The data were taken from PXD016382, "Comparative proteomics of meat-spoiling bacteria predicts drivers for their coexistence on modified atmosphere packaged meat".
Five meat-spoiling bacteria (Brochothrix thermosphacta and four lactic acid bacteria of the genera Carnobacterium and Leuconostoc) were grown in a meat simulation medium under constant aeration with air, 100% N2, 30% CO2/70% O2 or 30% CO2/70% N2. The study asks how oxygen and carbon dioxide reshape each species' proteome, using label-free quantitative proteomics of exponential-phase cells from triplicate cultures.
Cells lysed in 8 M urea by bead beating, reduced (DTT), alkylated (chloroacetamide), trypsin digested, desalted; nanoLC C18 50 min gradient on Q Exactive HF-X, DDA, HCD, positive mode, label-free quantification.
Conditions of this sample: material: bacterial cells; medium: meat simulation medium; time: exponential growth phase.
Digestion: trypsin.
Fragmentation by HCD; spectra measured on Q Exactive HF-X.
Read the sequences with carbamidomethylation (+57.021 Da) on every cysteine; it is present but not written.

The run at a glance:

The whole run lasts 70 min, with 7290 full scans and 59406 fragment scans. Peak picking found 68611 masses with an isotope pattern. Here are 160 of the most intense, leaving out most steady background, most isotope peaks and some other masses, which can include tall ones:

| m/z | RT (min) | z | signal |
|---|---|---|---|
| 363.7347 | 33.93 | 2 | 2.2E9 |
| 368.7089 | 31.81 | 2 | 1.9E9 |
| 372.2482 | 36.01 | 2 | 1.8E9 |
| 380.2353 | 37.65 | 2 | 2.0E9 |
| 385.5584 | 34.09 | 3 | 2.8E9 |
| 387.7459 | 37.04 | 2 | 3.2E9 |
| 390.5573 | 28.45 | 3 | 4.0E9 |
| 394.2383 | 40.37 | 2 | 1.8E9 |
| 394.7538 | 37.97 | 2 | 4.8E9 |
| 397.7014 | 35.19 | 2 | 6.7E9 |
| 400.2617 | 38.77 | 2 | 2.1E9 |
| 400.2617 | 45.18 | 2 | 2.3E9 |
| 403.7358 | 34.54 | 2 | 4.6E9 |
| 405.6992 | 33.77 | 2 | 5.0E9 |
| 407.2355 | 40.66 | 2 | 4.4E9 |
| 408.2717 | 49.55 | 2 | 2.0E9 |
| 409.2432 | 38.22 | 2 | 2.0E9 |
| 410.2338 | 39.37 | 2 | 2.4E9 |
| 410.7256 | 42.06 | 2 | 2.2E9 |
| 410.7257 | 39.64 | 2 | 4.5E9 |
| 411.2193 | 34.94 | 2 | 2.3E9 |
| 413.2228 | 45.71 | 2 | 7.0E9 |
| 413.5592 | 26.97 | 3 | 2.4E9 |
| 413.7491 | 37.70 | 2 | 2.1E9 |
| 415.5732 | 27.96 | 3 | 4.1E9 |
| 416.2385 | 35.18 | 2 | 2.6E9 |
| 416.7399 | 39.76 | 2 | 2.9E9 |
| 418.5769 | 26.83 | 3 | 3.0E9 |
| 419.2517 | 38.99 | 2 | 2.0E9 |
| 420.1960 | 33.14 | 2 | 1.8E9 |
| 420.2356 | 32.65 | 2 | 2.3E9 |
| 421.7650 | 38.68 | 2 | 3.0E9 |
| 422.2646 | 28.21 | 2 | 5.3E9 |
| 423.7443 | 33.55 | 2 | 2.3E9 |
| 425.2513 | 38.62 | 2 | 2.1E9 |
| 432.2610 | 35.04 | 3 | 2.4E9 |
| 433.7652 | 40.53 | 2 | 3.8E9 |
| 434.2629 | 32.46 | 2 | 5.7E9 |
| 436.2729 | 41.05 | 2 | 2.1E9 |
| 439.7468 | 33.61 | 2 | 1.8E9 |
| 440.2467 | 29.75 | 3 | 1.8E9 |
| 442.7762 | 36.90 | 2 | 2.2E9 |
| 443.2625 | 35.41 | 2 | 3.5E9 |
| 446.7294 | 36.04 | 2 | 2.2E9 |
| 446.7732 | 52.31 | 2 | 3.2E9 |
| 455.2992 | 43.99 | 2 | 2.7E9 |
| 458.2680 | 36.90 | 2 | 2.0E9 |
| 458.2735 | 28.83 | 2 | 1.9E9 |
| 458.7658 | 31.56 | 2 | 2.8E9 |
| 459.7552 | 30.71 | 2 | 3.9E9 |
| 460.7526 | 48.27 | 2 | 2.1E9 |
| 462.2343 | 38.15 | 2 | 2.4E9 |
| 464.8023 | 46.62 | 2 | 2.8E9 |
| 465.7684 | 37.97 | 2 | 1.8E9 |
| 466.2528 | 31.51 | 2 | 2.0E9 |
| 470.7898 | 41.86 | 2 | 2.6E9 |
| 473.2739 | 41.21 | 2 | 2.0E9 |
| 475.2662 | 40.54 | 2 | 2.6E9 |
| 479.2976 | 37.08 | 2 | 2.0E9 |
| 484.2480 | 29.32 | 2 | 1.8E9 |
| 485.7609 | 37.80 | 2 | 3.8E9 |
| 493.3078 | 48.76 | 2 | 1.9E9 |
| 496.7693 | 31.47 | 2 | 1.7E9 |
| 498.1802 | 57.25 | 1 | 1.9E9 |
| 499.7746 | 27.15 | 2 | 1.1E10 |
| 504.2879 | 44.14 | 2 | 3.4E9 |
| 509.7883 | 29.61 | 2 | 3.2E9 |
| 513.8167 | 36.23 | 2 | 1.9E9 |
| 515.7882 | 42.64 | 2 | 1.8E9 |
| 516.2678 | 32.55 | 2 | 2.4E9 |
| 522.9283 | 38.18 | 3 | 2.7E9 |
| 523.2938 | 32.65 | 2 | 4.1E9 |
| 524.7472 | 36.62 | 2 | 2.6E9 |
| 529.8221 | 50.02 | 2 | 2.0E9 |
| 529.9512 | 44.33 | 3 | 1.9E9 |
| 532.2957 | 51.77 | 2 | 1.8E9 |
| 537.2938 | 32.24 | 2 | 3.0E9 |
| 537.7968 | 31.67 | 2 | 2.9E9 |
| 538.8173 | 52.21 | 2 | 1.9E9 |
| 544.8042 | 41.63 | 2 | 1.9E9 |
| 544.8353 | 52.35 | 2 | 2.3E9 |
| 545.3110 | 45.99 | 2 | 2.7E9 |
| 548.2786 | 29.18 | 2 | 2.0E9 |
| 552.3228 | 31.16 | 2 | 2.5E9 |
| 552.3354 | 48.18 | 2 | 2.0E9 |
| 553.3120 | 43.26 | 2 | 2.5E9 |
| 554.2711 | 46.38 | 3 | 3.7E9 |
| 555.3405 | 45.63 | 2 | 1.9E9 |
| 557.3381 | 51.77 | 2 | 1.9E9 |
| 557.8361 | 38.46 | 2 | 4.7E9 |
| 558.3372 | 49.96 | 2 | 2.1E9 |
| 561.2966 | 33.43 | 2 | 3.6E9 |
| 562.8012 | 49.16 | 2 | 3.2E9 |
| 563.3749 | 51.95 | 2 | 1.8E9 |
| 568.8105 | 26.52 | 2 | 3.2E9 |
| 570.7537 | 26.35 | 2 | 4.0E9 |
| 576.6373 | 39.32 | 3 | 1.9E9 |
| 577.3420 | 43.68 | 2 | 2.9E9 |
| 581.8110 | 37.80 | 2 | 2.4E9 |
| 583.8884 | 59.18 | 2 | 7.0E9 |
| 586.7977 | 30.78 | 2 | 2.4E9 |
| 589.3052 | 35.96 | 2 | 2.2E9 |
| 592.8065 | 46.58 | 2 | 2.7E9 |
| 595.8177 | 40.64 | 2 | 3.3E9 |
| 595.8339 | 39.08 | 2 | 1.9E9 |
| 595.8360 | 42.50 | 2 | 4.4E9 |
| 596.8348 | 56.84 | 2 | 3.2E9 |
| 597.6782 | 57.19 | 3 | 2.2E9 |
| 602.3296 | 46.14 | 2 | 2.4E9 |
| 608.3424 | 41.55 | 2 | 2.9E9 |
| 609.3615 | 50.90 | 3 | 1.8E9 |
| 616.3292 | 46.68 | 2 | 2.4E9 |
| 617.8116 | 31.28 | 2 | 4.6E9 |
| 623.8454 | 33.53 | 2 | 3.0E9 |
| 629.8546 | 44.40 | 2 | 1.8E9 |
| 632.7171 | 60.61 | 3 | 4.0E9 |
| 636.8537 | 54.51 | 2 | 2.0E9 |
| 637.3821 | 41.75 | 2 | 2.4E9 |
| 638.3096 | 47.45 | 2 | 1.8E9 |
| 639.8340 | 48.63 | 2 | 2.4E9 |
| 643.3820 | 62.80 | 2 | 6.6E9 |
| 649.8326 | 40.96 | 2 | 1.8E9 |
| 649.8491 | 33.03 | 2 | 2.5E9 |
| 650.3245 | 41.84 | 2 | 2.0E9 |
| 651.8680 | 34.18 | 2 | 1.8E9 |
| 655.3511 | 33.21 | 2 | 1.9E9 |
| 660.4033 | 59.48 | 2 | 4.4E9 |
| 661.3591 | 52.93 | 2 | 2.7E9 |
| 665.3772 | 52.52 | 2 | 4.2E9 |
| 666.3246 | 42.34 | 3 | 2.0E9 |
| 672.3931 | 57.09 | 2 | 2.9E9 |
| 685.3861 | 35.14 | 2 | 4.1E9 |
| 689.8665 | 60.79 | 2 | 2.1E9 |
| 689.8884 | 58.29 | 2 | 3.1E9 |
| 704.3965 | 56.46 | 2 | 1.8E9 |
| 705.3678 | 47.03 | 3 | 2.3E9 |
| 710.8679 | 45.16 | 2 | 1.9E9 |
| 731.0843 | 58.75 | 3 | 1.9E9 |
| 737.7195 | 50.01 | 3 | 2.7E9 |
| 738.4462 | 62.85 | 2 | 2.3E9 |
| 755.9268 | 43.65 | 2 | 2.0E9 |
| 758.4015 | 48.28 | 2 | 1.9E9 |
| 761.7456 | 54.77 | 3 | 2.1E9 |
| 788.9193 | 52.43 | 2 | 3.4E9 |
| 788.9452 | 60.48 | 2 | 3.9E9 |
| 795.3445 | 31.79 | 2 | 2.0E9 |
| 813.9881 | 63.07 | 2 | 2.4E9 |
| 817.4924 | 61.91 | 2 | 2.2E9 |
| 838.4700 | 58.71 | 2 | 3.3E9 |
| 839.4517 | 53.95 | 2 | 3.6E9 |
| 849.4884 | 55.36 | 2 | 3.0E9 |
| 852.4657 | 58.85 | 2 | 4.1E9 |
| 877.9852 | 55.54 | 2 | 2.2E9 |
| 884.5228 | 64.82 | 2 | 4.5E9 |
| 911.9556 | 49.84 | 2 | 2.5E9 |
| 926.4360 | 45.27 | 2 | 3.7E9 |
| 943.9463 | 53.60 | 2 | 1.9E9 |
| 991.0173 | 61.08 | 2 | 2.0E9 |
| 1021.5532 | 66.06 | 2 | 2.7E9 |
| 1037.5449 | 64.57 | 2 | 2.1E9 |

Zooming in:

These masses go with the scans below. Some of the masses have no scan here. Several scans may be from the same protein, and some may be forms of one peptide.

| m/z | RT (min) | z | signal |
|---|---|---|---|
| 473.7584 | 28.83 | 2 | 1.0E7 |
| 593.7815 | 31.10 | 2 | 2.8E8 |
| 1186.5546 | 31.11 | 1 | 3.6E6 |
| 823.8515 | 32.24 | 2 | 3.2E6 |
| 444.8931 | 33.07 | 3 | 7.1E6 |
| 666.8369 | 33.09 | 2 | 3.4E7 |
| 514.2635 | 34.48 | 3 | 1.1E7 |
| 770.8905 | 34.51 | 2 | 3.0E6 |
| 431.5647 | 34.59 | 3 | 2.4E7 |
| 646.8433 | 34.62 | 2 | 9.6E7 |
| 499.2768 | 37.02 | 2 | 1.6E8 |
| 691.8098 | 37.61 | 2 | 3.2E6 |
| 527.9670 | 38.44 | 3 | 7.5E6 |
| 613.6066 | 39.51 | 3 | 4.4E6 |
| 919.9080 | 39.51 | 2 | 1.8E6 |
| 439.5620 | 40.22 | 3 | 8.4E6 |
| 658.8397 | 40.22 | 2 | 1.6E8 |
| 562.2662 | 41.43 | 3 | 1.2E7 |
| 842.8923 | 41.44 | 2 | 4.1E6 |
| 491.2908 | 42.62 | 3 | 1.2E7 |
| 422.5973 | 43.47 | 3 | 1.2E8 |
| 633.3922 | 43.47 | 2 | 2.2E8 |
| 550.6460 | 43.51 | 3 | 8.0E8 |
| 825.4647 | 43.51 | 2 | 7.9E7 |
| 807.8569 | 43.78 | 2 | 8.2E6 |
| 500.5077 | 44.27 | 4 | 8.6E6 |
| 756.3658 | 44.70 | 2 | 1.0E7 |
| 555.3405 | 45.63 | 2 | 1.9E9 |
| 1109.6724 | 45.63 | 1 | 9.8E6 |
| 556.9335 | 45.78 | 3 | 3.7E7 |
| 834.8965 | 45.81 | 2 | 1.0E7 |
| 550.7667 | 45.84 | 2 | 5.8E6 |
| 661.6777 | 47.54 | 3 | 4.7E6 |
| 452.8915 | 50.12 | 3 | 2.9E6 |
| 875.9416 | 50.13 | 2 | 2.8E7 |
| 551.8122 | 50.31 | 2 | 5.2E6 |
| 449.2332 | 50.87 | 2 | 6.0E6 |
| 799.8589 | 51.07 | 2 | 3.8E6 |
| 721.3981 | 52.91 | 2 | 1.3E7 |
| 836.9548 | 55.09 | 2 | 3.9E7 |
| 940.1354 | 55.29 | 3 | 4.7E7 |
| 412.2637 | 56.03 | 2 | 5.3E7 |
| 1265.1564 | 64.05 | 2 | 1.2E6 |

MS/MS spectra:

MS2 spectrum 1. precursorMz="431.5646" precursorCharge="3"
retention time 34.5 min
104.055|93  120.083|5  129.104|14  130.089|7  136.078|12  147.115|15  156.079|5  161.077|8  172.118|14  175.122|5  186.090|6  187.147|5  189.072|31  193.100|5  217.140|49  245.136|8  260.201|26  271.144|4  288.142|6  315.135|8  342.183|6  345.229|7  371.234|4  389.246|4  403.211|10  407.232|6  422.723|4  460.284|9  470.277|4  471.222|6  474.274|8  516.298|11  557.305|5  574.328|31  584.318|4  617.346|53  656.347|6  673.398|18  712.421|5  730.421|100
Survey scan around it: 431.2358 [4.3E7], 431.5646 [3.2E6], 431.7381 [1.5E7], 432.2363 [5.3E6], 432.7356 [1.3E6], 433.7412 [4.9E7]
Peak annotations: 136.078: immonium Y | 175.122: y1 | 345.229: y3 | 470.277: b4 | 474.274: y4 | 656.347: b6
Plausible peptides:
1) RLEAEGYEGIR [0.90]
Source protein: Fe-S cluster assembly ATPase SufC (sufC, A0A291KH10)
Probable second peptide in the scan: MGVNAELK, 2+, precursor 431.24. Ions: 147.115: y1 | 189.072: b2 | 260.201: y2 | 288.142: b3 | 389.246: y3 | 460.284: y4 | 574.328: y5 | 673.398: y6 | 730.421: y7

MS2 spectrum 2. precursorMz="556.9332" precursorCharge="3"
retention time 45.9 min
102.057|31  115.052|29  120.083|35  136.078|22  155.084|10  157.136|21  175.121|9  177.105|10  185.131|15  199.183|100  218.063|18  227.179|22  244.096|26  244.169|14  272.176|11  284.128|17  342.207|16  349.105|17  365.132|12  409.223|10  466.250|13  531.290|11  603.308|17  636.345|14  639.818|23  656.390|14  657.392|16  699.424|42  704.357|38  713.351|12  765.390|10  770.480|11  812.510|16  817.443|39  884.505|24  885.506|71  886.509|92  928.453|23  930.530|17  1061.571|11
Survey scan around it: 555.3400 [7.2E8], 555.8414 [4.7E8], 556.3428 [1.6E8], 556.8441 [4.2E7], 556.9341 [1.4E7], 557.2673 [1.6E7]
Peak annotations: 102.057: immonium E | 115.052: b2 | 120.083: immonium F | 136.078: immonium Y | 175.121: y1 | 244.096: b3 | 349.105: int GCM | 365.132: int FGC | 409.223: y6 2+ | 466.250: y3 | 531.290: y8 2+ | 603.308: y4 | 639.818: y10 2+ | 704.357: y5 | 713.351: y11 2+ | 817.443: y6 | 930.530: y7 | 1061.571: y8
Plausible peptides:
1) GGEFGCMIITHYQR [0.99]
Source protein: Fe-S cluster assembly ATPase SufC (sufC, A0A291KH10)

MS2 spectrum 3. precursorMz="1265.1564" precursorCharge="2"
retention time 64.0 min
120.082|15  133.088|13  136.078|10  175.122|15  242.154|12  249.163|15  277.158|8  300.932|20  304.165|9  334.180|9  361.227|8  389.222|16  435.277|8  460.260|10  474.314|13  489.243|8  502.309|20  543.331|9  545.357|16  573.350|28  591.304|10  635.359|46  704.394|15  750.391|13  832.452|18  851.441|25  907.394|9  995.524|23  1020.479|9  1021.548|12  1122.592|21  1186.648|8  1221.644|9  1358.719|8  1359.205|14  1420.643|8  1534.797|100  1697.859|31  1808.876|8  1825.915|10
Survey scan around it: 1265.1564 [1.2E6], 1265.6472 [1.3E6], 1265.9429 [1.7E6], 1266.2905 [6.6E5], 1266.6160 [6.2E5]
Peak annotations: 120.082: immonium F | 136.078: immonium Y | 175.122: y1 | 242.154: b3 | 361.227: a4 | 389.222: b4 | 435.277: y3 | 474.314: a5 | 502.309: b5 | 573.350: b6 | 635.359: y5 | 704.394: b7 | 750.391: y6 | 832.452: b8 | 851.441: y7 | 995.524: b9 | 1021.548: y9 | 1122.592: y10 | 1221.644: y11 | 1534.797: y14 | 1697.859: y15 | 1808.876: y16-NH3 | 1825.915: y16
Plausible peptides:
1) AGLFLAMQYPSEVTGITN[Deamidated]AEFIR [0.99]
Source protein: Fe-S cluster assembly ATPase SufC (sufC, A0A291KH10)

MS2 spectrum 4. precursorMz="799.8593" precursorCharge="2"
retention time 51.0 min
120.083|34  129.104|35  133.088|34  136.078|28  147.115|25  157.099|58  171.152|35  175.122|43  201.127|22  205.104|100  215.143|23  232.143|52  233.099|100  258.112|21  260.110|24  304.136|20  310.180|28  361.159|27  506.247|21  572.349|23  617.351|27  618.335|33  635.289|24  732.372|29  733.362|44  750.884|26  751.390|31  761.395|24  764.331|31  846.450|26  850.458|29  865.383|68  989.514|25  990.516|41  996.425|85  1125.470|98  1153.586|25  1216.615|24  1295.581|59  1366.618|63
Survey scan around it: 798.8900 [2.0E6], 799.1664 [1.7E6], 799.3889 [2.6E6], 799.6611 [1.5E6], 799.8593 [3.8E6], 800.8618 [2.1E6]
Peak annotations: 175.122: y1 | 205.104: a2 | 233.099: b2 | 260.110: int MAG | 304.136: b3 | 361.159: b4 | 506.247: y4 | 635.289: y5 | 764.331: y6 | 865.383: y7 | 996.425: y8 | 1125.470: y9 | 1295.581: y11 | 1366.618: y12
Plausible peptides:
1) TMAGLEMTEEMAER [0.99]
Source protein: Fe-S cluster assembly ATPase SufC (sufC, A0A291KH10)

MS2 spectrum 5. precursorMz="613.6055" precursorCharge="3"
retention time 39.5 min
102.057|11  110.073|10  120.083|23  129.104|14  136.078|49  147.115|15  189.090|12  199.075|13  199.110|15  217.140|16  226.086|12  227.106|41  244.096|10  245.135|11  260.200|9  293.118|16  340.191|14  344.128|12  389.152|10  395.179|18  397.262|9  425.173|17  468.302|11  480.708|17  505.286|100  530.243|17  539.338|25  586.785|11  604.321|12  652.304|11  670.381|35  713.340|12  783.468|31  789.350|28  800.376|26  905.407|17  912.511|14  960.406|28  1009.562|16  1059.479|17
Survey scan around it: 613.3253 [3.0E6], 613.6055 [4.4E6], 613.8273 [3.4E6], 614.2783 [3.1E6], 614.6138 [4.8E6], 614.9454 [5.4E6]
Peak annotations: 102.057: a1 | 110.073: immonium H | 136.078: immonium Y | 226.086: b2-H2O | 244.096: b2 | 389.152: b3-H2O | 480.708: y8 2+ | 530.243: y9 2+ | 586.785: y10 2+ | 652.304: y11 2+ | 713.340: y6 | 789.350: y13-H2O 2+ | 800.376: y7 | 960.406: y8 | 1059.479: y9
Plausible peptides:
1) ENYEMIVCSGEQSHR [0.99]
Source protein: LacI family transcriptional regulator (CNY62_02915, A0A1D2LHB6)

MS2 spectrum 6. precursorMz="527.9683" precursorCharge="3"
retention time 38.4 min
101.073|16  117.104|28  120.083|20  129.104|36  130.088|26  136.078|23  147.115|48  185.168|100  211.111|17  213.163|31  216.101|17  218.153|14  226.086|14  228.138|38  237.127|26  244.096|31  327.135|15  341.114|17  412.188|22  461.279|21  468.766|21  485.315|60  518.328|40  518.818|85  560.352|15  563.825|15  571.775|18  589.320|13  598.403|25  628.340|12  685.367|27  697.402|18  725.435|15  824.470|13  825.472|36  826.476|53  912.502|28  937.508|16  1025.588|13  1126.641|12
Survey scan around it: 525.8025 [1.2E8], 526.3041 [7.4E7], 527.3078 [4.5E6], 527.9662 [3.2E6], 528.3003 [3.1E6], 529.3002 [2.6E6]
Peak annotations: 101.073: immonium Q | 129.104: y1-H2O | 130.088: y1-NH3 | 147.115: y1 | 185.168: a2 | 213.163: b2 | 461.279: y4 | 560.352: y5 | 563.825: y10 2+ | 628.340: y11 2+ | 685.367: y12 2+ | 697.402: y6 | 825.472: y7 | 912.502: y8 | 1025.588: y9 | 1126.641: y10
Plausible peptides:
1) VLNETLSQHVSNIK [0.99]
Source protein: High-affinity heme uptake system protein IsdE (isdE, A0A291KI21)

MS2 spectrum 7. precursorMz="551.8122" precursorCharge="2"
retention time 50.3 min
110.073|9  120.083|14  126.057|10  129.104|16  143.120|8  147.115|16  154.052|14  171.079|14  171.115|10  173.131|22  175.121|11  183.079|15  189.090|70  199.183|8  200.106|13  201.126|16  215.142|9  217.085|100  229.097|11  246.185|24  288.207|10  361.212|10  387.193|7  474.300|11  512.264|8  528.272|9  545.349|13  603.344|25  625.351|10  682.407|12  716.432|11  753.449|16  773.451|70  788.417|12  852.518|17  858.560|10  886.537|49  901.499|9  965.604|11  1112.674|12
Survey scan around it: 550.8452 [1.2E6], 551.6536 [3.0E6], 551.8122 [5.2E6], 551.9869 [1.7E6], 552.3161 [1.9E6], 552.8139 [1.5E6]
Peak annotations: 129.104: y1-H2O | 143.120: int LG-CO | 147.115: y1 | 171.115: int LG | 189.090: a2 | 217.085: b2 | 246.185: y2 | 361.212: y3 | 387.193: b4 | 474.300: y4 | 603.344: y5 | 716.432: y6 | 773.451: y7 | 886.537: y8
Plausible peptides:
1) SELGIELDVK [0.99]
Source protein: Fe-S cluster assembly ATPase SufC (sufC, A0A291KH10)
Probable second peptide in the scan: AQGGNIFIVAHGVTIR, 3+, precursor 551.65. Ions: 175.121: y1 | 200.106: b2 | 288.207: y2 | 545.349: y5 | 682.407: y6 | 753.449: y7 | 852.518: y8 | 965.604: y9 | 1112.674: y10

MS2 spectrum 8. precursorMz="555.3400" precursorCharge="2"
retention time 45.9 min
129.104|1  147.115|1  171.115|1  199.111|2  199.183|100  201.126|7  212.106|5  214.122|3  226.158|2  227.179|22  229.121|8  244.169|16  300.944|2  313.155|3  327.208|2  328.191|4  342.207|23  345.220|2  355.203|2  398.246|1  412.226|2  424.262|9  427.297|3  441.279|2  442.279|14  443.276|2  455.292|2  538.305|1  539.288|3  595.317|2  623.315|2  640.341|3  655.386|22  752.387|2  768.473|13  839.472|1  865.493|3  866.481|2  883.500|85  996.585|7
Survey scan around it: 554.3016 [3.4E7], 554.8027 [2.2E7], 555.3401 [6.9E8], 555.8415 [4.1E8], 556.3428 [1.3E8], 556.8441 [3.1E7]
Peak annotations: 129.104: y1-H2O | 147.115: y1 | 171.115: int PT-CO | 199.111: int PT | 199.183: a2 | 201.126: int ID-CO | 212.106: int NP | 214.122: int VN | 226.158: y2-H2O | 227.179: b2 | 229.121: int ID | 244.169: y2 | 313.155: int NPT | 327.208: y3-H2O | 328.191: int DIV | 342.207: b3 | 345.220: y3 | 412.226: int VNPT | 424.262: y4-H2O | 427.297: a4 | 441.279: int IDIV | 455.292: b4 | 538.305: y5-H2O | 539.288: y5-NH3 | 655.386: y6 | 768.473: y7 | 865.493: y8-H2O | 866.481: y8-NH3 | 883.500: y8 | 996.585: y9
Plausible peptides:
1) LIDIVNPTPK [0.99]
Source protein: Small ribosomal subunit protein uS10 (rpsJ, A0A1D2KGY6)

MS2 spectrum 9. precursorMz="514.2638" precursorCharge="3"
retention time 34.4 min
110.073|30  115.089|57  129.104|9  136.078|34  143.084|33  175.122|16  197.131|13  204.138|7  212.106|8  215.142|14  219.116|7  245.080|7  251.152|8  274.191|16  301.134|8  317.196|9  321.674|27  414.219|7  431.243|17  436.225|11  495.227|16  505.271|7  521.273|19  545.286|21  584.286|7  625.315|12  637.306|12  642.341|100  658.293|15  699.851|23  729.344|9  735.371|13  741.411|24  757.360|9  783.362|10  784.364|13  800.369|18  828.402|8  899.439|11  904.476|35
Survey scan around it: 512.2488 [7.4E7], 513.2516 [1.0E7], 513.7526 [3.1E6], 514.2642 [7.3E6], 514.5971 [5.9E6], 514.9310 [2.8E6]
Peak annotations: 110.073: immonium H | 115.089: a2 | 136.078: immonium Y | 143.084: b2 | 175.122: y1 | 197.131: int VP | 212.106: int PN | 245.080: int DE | 251.152: int LH | 301.134: int HY | 317.196: y3 | 321.674: y6 2+ | 414.219: y4-NH3 | 431.243: y4 | 495.227: int DELH | 521.273: y9 2+ | 545.286: y5 | 625.315: y6-NH3 | 637.306: b6 | 642.341: y6 | 699.851: y12 2+ | 735.371: y13 2+ | 741.411: y7 | 800.369: b7 | 899.439: b8 | 904.476: y8
Plausible peptides:
1) AADELHYVPNNAAR [0.99]
Source protein: LacI family transcriptional regulator (CNY62_02915, A0A1D2LHB6)

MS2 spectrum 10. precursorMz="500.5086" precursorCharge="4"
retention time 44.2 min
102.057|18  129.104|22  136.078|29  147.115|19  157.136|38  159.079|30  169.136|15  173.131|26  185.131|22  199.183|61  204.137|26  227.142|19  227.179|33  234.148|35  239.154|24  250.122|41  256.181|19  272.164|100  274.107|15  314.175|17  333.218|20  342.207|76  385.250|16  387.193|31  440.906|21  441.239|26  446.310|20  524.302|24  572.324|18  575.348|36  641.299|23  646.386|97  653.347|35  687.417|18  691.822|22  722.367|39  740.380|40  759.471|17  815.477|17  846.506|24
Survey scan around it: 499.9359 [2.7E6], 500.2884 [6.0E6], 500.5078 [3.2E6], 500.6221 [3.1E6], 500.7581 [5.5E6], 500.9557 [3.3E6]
Peak annotations: 129.104: y1-H2O | 136.078: immonium Y | 147.115: y1 | 199.183: a2 | 204.137: y2 | 227.179: b2 | 641.299: y11 2+ | 691.822: y12 2+ | 815.477: b7
Plausible peptides:
1) LLNYITPDHVHVM[Oxidation]MN[Deamidated]GK [0.35]
2) LLNYITPDHVHVMM[Oxidation]N[Deamidated]GK [0.30]
Too few site-determining ions to place the modification firmly.
Source protein: Fe-S cluster assembly ATPase SufC (sufC, A0A291KH10), if the peptide is right

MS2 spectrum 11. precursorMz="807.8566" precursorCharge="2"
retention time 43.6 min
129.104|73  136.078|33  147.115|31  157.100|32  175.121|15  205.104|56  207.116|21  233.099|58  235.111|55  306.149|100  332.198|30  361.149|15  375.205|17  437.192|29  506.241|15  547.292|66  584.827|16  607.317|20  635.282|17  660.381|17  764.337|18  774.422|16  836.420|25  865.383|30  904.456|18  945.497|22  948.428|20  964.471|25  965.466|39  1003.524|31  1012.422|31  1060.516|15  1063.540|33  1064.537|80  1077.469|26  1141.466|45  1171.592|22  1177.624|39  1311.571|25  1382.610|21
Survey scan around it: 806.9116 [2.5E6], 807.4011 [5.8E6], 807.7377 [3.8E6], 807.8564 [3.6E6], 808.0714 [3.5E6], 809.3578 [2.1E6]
Against scan 4, this peptide measures about 15.99 Da heavier. Shared peaks include scan 4's b2, y1, y4, y6 and y7. Shifted by that mass: that scan's y8 to 1012.422, y9 to 1141.466, y11 to 1311.571, y12 to 1382.610.
Peak annotations: 175.121: y1 | 205.104: a2 | 233.099: b2 | 375.205: y3 | 506.241: y4 | 764.337: y6 | 865.383: y7 | 948.428: y8-CH4SO | 1012.422: y8 | 1077.469: y9-CH4SO | 1141.466: y9 | 1311.571: y11 | 1382.610: y12
Plausible peptides:
1) TMAGLEM[Oxidation]TEEMAER [0.99]
Source protein: Fe-S cluster assembly ATPase SufC (sufC, A0A291KH10)
Probable second peptide in the scan: KLPEGYDTVLDEDGNNISQGQK, 3+, precursor 807.41. Ions: 147.115: y1 | 332.198: y3 | 547.292: y5 | 660.381: y6 | 774.422: y7 | 904.456: b8 | 1003.524: b9 | 1060.516: y10

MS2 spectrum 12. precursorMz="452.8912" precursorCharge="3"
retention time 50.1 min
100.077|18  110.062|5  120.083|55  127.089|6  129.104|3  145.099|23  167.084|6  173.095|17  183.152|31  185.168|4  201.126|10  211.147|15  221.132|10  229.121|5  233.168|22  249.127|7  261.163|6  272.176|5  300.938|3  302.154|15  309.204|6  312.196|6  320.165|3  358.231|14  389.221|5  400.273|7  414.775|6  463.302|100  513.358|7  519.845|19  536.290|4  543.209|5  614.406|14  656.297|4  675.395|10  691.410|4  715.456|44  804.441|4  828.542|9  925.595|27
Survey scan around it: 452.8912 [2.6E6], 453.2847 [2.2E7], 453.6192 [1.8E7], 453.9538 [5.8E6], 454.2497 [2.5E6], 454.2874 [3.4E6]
Peak annotations: 120.083: immonium F | 201.126: y2-NH3 | 389.221: y4 | 536.290: y5 | 543.209: b4-H2O | 656.297: b5-H2O
Plausible peptides:
1) EMYHLFFGNAK [0.60]
Source protein: Ring-cleaving dioxygenase (CNY62_07685, A0A291BYJ5), if the peptide is right

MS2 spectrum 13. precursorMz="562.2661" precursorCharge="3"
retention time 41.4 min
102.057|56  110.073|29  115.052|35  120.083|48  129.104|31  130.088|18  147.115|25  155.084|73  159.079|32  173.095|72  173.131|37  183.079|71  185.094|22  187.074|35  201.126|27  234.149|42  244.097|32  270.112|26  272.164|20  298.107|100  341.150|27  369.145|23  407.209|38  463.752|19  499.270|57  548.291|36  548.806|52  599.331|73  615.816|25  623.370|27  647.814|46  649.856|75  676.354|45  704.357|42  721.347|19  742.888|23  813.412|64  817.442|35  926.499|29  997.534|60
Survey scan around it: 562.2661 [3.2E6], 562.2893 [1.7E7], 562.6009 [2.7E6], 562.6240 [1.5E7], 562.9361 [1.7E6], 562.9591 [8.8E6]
Compared with scan 2, the neutral mass is about 16.00 Da heavier. Recurring here: scan 2's b2, b3, y5 and y6. Moved by the same mass, divided by the ion's charge: that scan's y10 2+ to 647.814, y11 2+ to 721.347.
Peak annotations: 102.057: immonium E | 110.073: immonium H | 115.052: b2 | 120.083: immonium F | 244.097: b3 | 615.816: y10-CH4SO 2+ | 647.814: y10 2+ | 704.357: y5 | 721.347: y11 2+ | 817.442: y6
Plausible peptides:
1) GGEFGCM[Oxidation]IITHYQR [0.90]
Source protein: Fe-S cluster assembly ATPase SufC (sufC, A0A291KH10)

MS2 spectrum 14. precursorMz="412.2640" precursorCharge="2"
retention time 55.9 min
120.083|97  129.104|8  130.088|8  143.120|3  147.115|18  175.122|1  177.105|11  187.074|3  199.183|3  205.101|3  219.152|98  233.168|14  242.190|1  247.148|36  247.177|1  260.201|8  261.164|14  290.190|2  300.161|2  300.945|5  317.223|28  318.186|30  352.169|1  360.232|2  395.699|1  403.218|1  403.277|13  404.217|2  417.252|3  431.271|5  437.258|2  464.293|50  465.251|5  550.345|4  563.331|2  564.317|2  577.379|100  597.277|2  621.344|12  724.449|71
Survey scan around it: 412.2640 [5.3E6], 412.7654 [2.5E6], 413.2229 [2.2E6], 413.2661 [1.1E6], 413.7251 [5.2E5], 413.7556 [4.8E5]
Peak annotations: 120.083: immonium F | 129.104: y1-H2O | 130.088: y1-NH3 | 147.115: y1 | 177.105: int FG-CO | 205.101: int FG | 219.152: a2 | 233.168: int FI-CO | 242.190: y2-H2O | 247.148: b2 | 260.201: y2 | 261.164: int FI | 317.223: y3 | 318.186: int IFG | 360.232: b3 | 431.271: int IFGI | 464.293: y4 | 577.379: y5 | 724.449: y6
Plausible peptides:
1) VFIFGIK [0.99]
Source protein: Phage protein (CNY62_01480, A0A1D2LQH7)

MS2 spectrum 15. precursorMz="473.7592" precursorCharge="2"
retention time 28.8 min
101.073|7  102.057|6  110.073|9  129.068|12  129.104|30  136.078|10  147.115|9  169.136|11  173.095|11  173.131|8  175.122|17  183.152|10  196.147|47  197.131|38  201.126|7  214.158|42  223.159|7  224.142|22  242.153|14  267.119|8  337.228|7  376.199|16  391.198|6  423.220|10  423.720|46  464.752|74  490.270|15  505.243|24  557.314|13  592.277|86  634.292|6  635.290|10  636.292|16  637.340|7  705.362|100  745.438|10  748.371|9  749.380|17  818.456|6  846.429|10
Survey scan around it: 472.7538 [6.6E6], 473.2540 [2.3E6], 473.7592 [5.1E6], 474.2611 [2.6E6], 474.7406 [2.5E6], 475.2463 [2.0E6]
Peak annotations: 101.073: a1 | 102.057: immonium E | 173.131: int LS-CO | 175.122: y1 | 201.126: int LS | 214.158: a2 | 224.142: b2-H2O | 242.153: b2 | 337.228: b3-H2O | 376.199: y3 | 464.752: precursor-H2O 2+ | 505.243: y4 | 592.277: y5 | 705.362: y6
Plausible peptides:
1) QILSENSR [0.99]
Source protein: LacI family transcriptional regulator (CNY62_02915, A0A1D2LHB6)

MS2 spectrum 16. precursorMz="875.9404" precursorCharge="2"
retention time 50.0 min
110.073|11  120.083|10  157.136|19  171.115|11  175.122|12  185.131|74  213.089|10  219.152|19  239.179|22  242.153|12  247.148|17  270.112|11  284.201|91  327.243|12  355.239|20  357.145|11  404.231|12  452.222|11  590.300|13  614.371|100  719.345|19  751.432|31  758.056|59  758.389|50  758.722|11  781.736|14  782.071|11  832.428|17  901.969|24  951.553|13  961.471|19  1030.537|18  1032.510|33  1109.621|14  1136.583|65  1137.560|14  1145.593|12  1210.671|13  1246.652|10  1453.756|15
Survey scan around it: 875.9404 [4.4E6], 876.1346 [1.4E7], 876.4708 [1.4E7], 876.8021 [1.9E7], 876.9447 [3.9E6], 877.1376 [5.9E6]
Peak annotations: 120.083: immonium F | 219.152: a2 | 247.148: b2 | 590.300: y6 | 719.345: y7 | 832.428: y8 | 961.471: y9 | 1032.510: y10 | 1145.593: y11 | 1246.652: y12
Plausible peptides:
1) VFEETLAEIESNNAGK [0.90]
Source protein: Phage protein (CNY62_01480, A0A1D2LQH7)

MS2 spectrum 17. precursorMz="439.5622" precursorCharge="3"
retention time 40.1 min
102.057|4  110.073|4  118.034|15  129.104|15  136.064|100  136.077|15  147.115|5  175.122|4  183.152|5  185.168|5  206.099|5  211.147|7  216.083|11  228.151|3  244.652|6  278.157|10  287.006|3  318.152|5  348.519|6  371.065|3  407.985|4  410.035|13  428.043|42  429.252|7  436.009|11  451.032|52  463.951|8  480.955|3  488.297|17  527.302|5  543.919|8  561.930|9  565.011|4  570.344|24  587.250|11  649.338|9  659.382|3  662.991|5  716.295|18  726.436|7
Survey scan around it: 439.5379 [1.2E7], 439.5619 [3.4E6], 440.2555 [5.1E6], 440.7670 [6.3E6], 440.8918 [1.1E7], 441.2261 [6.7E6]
Peak annotations: 102.057: immonium E | 129.104: y1-H2O | 147.115: y1 | 244.652: y4 2+ | 278.157: y2 | 488.297: y4 | 587.250: b5 | 716.295: b6
Plausible peptides:
1) REEGDELPIMK [0.90]
Source protein: Fe-S cluster assembly ATPase SufC (sufC, A0A291KH10)

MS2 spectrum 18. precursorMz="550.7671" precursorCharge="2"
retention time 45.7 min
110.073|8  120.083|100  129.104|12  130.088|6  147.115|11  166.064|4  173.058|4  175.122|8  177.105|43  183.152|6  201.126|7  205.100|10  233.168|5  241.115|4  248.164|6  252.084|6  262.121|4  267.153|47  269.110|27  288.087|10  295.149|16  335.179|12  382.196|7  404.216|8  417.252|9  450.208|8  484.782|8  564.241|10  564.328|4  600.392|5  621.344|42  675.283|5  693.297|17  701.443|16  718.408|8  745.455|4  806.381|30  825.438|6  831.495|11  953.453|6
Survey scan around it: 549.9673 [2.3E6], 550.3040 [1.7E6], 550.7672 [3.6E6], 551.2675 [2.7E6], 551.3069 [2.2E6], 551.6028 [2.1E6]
Peak annotations: 120.083: immonium F | 129.104: y1-H2O | 130.088: y1-NH3 | 147.115: y1 | 173.058: int N[Deamidated]G | 267.153: a2 | 295.149: b2 | 335.179: y3 | 450.208: y4 | 675.283: y6-H2O | 693.297: y6 | 806.381: y7 | 953.453: y8
Plausible peptides:
1) FFIENN[Deamidated]GMK [0.98]
Source protein: Phage protein (CNY62_01480, A0A1D2LQH7)

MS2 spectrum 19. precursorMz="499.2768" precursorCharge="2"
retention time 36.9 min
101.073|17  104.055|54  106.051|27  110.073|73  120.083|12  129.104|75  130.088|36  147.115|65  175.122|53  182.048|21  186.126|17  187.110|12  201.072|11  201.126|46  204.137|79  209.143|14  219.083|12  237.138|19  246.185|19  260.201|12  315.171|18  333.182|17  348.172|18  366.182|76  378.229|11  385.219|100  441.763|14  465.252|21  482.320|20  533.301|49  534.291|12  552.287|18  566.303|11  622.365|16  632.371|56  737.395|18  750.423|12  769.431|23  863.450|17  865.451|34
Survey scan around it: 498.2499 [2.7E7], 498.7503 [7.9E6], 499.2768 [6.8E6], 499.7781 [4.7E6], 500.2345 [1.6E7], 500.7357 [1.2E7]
Peak annotations: 110.073: immonium H | 129.104: y1-H2O | 130.088: y1-NH3 | 147.115: y1 | 186.126: y2-H2O | 187.110: y2-NH3 | 201.126: a2 | 204.137: y2 | 209.143: int HV-CO | 237.138: int HV | 315.171: y3-H2O | 333.182: y3 | 348.172: b3-H2O | 366.182: b3 | 385.219: y7 2+ | 441.763: y8 2+ | 465.252: b4 | 533.301: y5 | 552.287: b5 | 632.371: y6 | 769.431: y7
Plausible peptides:
1) DLHVSIEGK [0.99]
Source protein: Fe-S cluster assembly ATPase SufC (sufC, A0A291KH10)

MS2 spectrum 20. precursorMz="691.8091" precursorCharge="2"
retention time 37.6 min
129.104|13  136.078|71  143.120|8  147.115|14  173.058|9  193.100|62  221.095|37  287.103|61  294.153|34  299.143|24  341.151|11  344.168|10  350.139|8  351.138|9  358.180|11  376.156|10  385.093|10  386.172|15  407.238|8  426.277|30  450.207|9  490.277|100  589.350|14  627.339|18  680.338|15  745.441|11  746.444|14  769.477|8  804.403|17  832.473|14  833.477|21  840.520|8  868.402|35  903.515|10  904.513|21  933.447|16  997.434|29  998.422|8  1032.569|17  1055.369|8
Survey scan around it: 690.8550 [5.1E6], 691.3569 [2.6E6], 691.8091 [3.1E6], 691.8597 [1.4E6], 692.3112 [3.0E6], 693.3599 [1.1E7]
Peak annotations: 129.104: y1-H2O | 147.115: y1 | 173.058: b2 | 287.103: b3 | 294.153: y2 | 358.180: a4 | 376.156: int DIM[Oxidation] | 386.172: b4 | 407.238: y3 | 680.338: y6 | 804.403: y8-CH4SO | 868.402: y8 | 933.447: y9-CH4SO
Plausible peptides:
1) DGNVEGMSADIM[Oxidation]K [0.99]
Source protein: Copper-sensing transcriptional repressor CsoR (csoR, A0A1D2K309)
Probable second peptide in the scan: GYEGAASGVVPVM[Oxidation]K, 2+, precursor 690.86. Ions: 221.095: b2 | 350.139: b3 | 490.277: y4 | 589.350: y5 | 745.441: y7 | 832.473: y8 | 903.515: y9

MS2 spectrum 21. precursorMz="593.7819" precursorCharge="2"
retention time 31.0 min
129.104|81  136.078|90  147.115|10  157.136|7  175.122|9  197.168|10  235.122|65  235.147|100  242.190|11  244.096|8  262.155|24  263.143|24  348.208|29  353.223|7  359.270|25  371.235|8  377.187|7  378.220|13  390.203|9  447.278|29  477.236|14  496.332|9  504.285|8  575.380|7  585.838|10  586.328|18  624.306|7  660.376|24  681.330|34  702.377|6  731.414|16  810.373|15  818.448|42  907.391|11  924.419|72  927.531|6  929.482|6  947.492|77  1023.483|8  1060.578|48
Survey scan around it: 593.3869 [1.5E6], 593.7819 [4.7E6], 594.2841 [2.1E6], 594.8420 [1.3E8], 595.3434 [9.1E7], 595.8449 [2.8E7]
Peak annotations: 129.104: y1-H2O | 136.078: immonium Y | 147.115: y1 | 235.147: a2 | 244.096: int GGE | 263.143: b2 | 377.187: b3 | 390.203: y4 | 477.236: y5 | 624.306: y6 | 681.330: y7 | 810.373: y8 | 907.391: y9-NH3 | 924.419: y9 | 1023.483: y10
Plausible peptides:
1) YVNEGFSGGEK [0.99]
Source protein: Fe-S cluster assembly ATPase SufC (sufC, A0A291KH10)

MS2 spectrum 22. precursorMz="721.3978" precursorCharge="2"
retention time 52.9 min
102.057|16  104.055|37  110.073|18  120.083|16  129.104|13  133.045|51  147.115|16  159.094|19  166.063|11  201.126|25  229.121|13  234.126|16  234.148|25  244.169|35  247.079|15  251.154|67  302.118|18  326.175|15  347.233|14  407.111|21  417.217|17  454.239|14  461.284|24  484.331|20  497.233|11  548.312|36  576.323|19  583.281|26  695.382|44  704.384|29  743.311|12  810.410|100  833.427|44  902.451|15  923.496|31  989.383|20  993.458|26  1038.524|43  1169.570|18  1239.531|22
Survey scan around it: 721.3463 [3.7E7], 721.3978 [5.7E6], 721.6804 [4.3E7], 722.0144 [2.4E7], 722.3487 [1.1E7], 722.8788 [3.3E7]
Peak annotations: 147.115: y1 | 159.094: immonium W | 244.169: y2 | 302.118: b2
Plausible peptides:
1) WDVQNEVITIPK [0.90]
Source protein: Aldo/keto reductase (pgoN, A0A1D2LJN4)

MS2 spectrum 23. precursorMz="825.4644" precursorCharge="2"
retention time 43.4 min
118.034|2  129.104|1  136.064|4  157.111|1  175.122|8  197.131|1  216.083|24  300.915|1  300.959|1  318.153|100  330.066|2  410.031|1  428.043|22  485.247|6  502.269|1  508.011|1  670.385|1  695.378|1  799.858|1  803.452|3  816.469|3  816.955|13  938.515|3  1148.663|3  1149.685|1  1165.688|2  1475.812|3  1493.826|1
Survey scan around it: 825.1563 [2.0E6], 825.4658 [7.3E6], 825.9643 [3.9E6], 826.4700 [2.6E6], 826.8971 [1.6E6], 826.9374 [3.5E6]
Peak annotations: 157.111: y1-H2O | 175.122: y1 | 485.247: b5 | 502.269: y4 | 695.378: y6-NH3 | 816.469: precursor-H2O 2+ | 816.955: precursor-NH3 2+ | 938.515: b10 | 1148.663: b12 | 1165.688: y11 | 1475.812: b15 | 1493.826: y15
Plausible peptides:
1) RAGAEVSGPIPLPTER [0.90]
Source protein: Small ribosomal subunit protein uS10 (rpsJ, A0A1D2KGY6)

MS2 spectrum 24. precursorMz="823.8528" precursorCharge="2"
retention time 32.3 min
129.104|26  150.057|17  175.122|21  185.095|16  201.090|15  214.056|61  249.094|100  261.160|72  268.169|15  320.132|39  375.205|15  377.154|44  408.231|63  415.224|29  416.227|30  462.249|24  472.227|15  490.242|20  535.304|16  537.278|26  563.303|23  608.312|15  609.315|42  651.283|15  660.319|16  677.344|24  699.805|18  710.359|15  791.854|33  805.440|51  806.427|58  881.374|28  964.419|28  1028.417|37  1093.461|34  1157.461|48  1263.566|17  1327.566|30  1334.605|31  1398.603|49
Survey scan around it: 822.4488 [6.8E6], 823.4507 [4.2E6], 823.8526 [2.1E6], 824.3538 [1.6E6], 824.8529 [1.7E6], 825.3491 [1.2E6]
Peak annotations: 175.122: y1 | 185.095: b2-CH4SO | 249.094: b2 | 320.132: b3 | 375.205: y3 | 377.154: b4 | 472.227: b5-H2O | 490.242: b5 | 699.805: y12 2+ | 791.854: precursor-CH4SO 2+ | 1028.417: y8 | 1157.461: y9 | 1327.566: y11 | 1398.603: y12
Plausible peptides:
1) TM[Oxidation]AGLEM[Dioxidation]TEEMAER [0.50]
2) TM[Oxidation]AGLEMTEEM[Dioxidation]AER [0.35]
Too few site-determining ions to place the modification firmly.
Source protein: Fe-S cluster assembly ATPase SufC (sufC, A0A291KH10)

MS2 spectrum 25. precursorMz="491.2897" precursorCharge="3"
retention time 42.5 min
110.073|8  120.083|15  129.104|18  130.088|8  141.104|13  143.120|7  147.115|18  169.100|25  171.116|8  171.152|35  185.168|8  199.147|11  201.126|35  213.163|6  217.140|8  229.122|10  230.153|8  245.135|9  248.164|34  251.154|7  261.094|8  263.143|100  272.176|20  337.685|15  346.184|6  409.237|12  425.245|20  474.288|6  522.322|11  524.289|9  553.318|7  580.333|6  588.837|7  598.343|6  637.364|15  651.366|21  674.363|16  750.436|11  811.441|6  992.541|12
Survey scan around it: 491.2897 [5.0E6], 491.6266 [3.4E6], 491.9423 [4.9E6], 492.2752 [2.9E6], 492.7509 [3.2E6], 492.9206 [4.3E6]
Peak annotations: 110.073: immonium H | 171.152: a2 | 199.147: b2 | 272.176: y2 | 409.237: y3 | 425.245: y11 3+ | 522.322: y4 | 524.289: int PAINQ | 553.318: y9 2+ | 588.837: y10 2+ | 637.364: y11 2+ | 651.366: y5 | 750.436: y6 | 992.541: y8
Plausible peptides:
1) VVPAINQVELHPR [0.99]
Source protein: Aldo/keto reductase (pgoN, A0A1D2LJN4)

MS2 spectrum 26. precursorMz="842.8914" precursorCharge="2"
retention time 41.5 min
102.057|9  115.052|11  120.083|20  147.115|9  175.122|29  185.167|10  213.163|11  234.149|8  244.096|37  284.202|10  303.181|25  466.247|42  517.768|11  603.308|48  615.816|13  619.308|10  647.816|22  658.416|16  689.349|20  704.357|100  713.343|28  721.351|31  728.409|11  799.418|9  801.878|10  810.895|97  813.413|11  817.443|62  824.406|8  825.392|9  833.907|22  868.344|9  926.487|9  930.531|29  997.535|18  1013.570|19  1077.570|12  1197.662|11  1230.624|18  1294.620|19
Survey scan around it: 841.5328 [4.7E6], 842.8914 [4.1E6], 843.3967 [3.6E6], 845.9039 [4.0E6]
The same neutral mass as scan 13, in a different charge state and at about the same time. The peaks in common include that scan's b2, b3, y5, y6, y10 2+ and y11 2+.
Peak annotations: 102.057: immonium E | 115.052: b2 | 120.083: immonium F | 175.122: y1 | 244.096: b3 | 303.181: y2 | 466.247: y3 | 603.308: y4 | 615.816: y10-CH4SO 2+ | 619.308: y9 2+ | 647.816: y10 2+ | 689.349: y11-CH4SO 2+ | 704.357: y5 | 721.351: y11 2+ | 810.895: precursor-CH4SO 2+ | 817.443: y6 | 868.344: b8 | 930.531: y7 | 1013.570: y8-CH4SO | 1077.570: y8 | 1230.624: y10-CH4SO | 1294.620: y10
Plausible peptides:
1) GGEFGCM[Oxidation]IITHYQR [0.99]
Source protein: Fe-S cluster assembly ATPase SufC (sufC, A0A291KH10)

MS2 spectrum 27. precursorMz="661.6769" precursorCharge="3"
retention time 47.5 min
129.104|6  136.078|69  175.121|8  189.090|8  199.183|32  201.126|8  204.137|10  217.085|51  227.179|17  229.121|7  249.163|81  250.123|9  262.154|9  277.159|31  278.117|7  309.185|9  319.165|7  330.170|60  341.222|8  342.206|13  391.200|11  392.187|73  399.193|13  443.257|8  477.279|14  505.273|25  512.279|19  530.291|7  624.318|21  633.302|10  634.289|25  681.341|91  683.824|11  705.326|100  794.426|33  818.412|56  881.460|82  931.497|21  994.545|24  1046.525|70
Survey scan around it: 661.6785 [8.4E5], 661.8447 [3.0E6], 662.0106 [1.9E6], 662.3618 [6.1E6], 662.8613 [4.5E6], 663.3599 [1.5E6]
Peak annotations: 129.104: y1-H2O | 136.078: immonium Y | 199.183: a2 | 204.137: y2 | 227.179: b2 | 319.165: y3 | 341.222: b3 | 633.302: y11 2+ | 683.824: y12 2+
Plausible peptides:
1) LLNYITPDHVHVMMN[Deamidated]GK [0.40]
Source protein: Fe-S cluster assembly ATPase SufC (sufC, A0A291KH10), if the peptide is right

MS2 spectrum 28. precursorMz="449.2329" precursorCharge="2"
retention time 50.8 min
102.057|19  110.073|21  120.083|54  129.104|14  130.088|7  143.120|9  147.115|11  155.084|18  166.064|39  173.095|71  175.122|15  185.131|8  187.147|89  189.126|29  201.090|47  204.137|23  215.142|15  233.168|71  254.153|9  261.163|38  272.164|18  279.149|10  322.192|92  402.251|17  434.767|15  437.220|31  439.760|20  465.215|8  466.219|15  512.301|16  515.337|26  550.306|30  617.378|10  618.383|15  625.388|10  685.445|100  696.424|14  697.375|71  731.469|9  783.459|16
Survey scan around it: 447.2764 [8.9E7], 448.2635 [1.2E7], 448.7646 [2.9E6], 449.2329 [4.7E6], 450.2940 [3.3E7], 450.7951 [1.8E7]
Peak annotations: 102.057: immonium E | 120.083: immonium F | 173.095: a2 | 175.122: y1 | 201.090: b2 | 322.192: y2 | 437.220: y3 | 550.306: y4 | 697.375: y5
Plausible peptides:
1) AEFLDFR [0.99]
Source protein: High-affinity heme uptake system protein IsdE (isdE, A0A291KI21)

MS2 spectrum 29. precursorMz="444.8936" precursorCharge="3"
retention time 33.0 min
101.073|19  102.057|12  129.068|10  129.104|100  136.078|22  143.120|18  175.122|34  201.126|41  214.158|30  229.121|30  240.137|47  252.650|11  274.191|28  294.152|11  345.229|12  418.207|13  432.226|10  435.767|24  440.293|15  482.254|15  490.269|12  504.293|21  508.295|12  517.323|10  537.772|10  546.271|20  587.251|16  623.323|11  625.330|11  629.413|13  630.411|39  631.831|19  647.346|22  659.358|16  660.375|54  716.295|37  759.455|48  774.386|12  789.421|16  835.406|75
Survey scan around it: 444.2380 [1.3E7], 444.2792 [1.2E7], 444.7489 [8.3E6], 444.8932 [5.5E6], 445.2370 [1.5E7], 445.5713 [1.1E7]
Compared with scan 17, the neutral mass is about 15.99 Da heavier. Shared peaks include scan 17's b5 and b6. Moved by the same mass, divided by the ion's charge: scan 17's y2 to 294.152, y4 to 504.293, y4 2+ to 252.650.
Peak annotations: 102.057: immonium E | 129.104: y1-H2O | 252.650: y4 2+ | 294.152: y2 | 440.293: y4-CH4SO | 504.293: y4 | 587.251: b5 | 716.295: b6
Plausible peptides:
1) REEGDELPIM[Oxidation]K [0.90]
Source protein: Fe-S cluster assembly ATPase SufC (sufC, A0A291KH10)
Probable second peptide in the scan: AGIEKPDDYVAR, 3+, precursor 445.24. Ions: 129.068: b2 | 175.122: y1 | 345.229: y3 | 508.295: y4 | 623.323: y5 | 835.406: y7

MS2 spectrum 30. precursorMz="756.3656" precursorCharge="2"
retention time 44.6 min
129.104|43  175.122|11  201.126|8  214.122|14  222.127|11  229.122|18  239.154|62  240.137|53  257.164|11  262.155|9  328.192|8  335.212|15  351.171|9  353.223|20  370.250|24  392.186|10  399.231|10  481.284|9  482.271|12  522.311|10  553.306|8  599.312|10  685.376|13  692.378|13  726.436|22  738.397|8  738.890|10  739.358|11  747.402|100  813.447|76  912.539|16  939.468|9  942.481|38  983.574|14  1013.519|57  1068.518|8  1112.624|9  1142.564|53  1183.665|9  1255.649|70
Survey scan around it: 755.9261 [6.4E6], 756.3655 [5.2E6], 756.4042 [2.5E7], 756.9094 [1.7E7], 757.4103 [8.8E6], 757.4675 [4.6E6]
Peak annotations: 214.122: b2 | 939.468: y7 | 1068.518: y8
Plausible peptides:
1) VNTEESLDYWQK [0.90]
Source protein: Ring-cleaving dioxygenase (CNY62_07685, A0A291BYJ5)

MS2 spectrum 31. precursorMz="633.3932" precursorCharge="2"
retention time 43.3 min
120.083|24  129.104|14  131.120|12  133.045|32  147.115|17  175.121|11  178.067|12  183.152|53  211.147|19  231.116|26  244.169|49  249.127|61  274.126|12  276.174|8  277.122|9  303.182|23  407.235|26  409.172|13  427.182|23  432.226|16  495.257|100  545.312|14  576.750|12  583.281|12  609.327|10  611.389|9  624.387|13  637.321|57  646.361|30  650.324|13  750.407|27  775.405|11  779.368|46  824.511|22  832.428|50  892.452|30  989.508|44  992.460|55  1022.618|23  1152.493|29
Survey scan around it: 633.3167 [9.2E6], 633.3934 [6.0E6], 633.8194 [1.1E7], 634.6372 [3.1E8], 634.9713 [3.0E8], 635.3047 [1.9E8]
Peak annotations: 129.104: y1-H2O | 147.115: y1 | 244.169: y2 | 624.387: precursor-H2O 2+ | 824.511: b7 | 1022.618: b9
Plausible peptides:
1) RLIDIVNPTPK [0.90]
Source protein: Small ribosomal subunit protein uS10 (rpsJ, A0A1D2KGY6)

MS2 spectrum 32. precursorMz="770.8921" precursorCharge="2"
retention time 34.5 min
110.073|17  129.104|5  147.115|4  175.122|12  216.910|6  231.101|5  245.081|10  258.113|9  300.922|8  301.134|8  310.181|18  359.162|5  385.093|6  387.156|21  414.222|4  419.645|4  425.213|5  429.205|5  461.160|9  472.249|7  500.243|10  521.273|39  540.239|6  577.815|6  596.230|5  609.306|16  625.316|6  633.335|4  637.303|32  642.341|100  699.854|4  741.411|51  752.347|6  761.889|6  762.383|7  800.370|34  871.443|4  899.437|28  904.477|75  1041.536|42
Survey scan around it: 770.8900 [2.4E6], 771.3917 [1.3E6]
The same neutral mass as scan 9, in a different charge state and at about the same time. Recurring here: scan 9's b7, b8, y1, y6, y7, y8, y9 2+ and y12 2+.
Peak annotations: 110.073: immonium H | 175.122: y1 | 245.081: int DE | 258.113: b3 | 301.134: int HY | 359.162: a4 | 387.156: b4 | 414.222: int LHY | 429.205: int ADEL | 472.249: a5 | 500.243: b5 | 521.273: y9 2+ | 577.815: y10 2+ | 609.306: a6 | 625.316: y6-NH3 | 633.335: y11-H2O 2+ | 637.303: b6 | 642.341: y6 | 699.854: y12 2+ | 741.411: y7 | 761.889: precursor-H2O 2+ | 762.383: precursor-NH3 2+ | 800.370: b7 | 871.443: a8 | 899.437: b8 | 904.477: y8 | 1041.536: y9
Plausible peptides:
1) AADELHYVPNNAAR [0.99]
Source protein: LacI family transcriptional regulator (CNY62_02915, A0A1D2LHB6)

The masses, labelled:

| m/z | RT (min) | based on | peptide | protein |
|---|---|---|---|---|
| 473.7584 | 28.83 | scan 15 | QILSENSR | LacI family transcriptional regulator (A0A1D2LHB6) |
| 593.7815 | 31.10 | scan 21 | YVNEGFSGGEK | sufC |
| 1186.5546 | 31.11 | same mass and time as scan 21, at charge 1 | YVNEGFSGGEK | sufC |
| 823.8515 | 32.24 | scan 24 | TM[Oxidation]AGLEM[Dioxidation]TEEMAER (site uncertain) | sufC |
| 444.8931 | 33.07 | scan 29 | REEGDELPIM[Oxidation]K | sufC |
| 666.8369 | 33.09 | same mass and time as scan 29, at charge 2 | REEGDELPIM[Oxidation]K | sufC |
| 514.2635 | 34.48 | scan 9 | AADELHYVPNNAAR | LacI family transcriptional regulator (A0A1D2LHB6) |
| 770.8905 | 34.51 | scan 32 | AADELHYVPNNAAR | LacI family transcriptional regulator (A0A1D2LHB6) |
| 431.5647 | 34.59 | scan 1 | RLEAEGYEGIR | sufC |
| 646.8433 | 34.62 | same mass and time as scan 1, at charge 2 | RLEAEGYEGIR | sufC |
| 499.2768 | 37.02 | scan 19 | DLHVSIEGK | sufC |
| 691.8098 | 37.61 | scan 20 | DGNVEGMSADIM[Oxidation]K | csoR |
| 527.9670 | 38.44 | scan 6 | VLNETLSQHVSNIK | isdE |
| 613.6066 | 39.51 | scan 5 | ENYEMIVCSGEQSHR | LacI family transcriptional regulator (A0A1D2LHB6) |
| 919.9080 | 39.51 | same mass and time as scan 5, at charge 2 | ENYEMIVCSGEQSHR | LacI family transcriptional regulator (A0A1D2LHB6) |
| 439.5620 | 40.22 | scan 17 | REEGDELPIMK | sufC |
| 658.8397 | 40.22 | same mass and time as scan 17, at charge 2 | REEGDELPIMK | sufC |
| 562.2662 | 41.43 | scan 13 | GGEFGCM[Oxidation]IITHYQR | sufC |
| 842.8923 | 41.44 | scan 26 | GGEFGCM[Oxidation]IITHYQR | sufC |
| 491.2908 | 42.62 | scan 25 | VVPAINQVELHPR | pgoN |
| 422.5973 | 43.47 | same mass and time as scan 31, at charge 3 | RLIDIVNPTPK | rpsJ |
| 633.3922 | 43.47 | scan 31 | RLIDIVNPTPK | rpsJ |
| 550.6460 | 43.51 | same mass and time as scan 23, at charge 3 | RAGAEVSGPIPLPTER | rpsJ |
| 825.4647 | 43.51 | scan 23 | RAGAEVSGPIPLPTER | rpsJ |
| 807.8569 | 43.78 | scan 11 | TMAGLEM[Oxidation]TEEMAER | sufC |
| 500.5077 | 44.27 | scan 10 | LLNYITPDHVHVM[Oxidation]MN[Deamidated]GK (only a guess) | sufC, if the peptide is right |
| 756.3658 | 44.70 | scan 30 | VNTEESLDYWQK | Ring-cleaving dioxygenase (A0A291BYJ5) |
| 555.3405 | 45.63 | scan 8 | LIDIVNPTPK | rpsJ |
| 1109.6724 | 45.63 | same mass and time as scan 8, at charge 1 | LIDIVNPTPK | rpsJ |
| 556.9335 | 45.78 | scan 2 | GGEFGCMIITHYQR | sufC |
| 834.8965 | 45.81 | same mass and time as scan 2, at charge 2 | GGEFGCMIITHYQR | sufC |
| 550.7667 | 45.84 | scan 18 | FFIENN[Deamidated]GMK | Phage protein (A0A1D2LQH7) |
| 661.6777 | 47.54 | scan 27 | LLNYITPDHVHVMMN[Deamidated]GK (only a guess) | sufC, if the peptide is right |
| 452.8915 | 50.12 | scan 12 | EMYHLFFGNAK (uncertain) | Ring-cleaving dioxygenase (A0A291BYJ5), if the peptide is right |
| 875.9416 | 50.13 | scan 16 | VFEETLAEIESNNAGK | Phage protein (A0A1D2LQH7) |
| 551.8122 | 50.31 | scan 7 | SELGIELDVK | sufC |
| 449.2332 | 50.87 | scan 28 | AEFLDFR | isdE |
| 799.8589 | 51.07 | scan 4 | TMAGLEMTEEMAER | sufC |
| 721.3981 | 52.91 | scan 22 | WDVQNEVITIPK | pgoN |
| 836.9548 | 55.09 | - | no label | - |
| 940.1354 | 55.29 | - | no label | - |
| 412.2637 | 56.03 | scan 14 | VFIFGIK | Phage protein (A0A1D2LQH7) |
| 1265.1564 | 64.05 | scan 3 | AGLFLAMQYPSEVTGITN[Deamidated]AEFIR | sufC |

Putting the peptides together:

- Scans 1, 2, 3, 4, 7, 11, 13, 17, 19, 21, 24, 26 and 29: 8 peptides of Fe-S cluster assembly ATPase SufC (sufC, A0A291KH10). These scans cover residues 10-18, 82-104, 111-121, 129-153, 195-208 and 237-257 of its 262 residues. Scans 10 and 27 may belong here too.
- Scans 5, 9, 15 and 32: 3 peptides of LacI family transcriptional regulator (CNY62_02915, A0A1D2LHB6). These scans cover residues 39-52, 88-102 and 220-227 of its 322 residues.
- Scans 6 and 28: 2 peptides of High-affinity heme uptake system protein IsdE (isdE, A0A291KI21). These scans cover residues 131-137 and 161-174 of its 306 residues.
- Scans 8, 23 and 31: 3 peptides of Small ribosomal subunit protein uS10 (rpsJ, A0A1D2KGY6). These scans cover residues 31-46 and 72-82 of its 102 residues.
- Scans 14, 16 and 18: 3 peptides of Phage protein (CNY62_01480, A0A1D2LQH7). These scans cover residues 11-17, 26-34 and 87-102 of its 115 residues.
- Scans 22 and 25: 2 peptides of Aldo/keto reductase (pgoN, A0A1D2LJN4). These scans cover residues 161-173 and 225-236 of its 281 residues.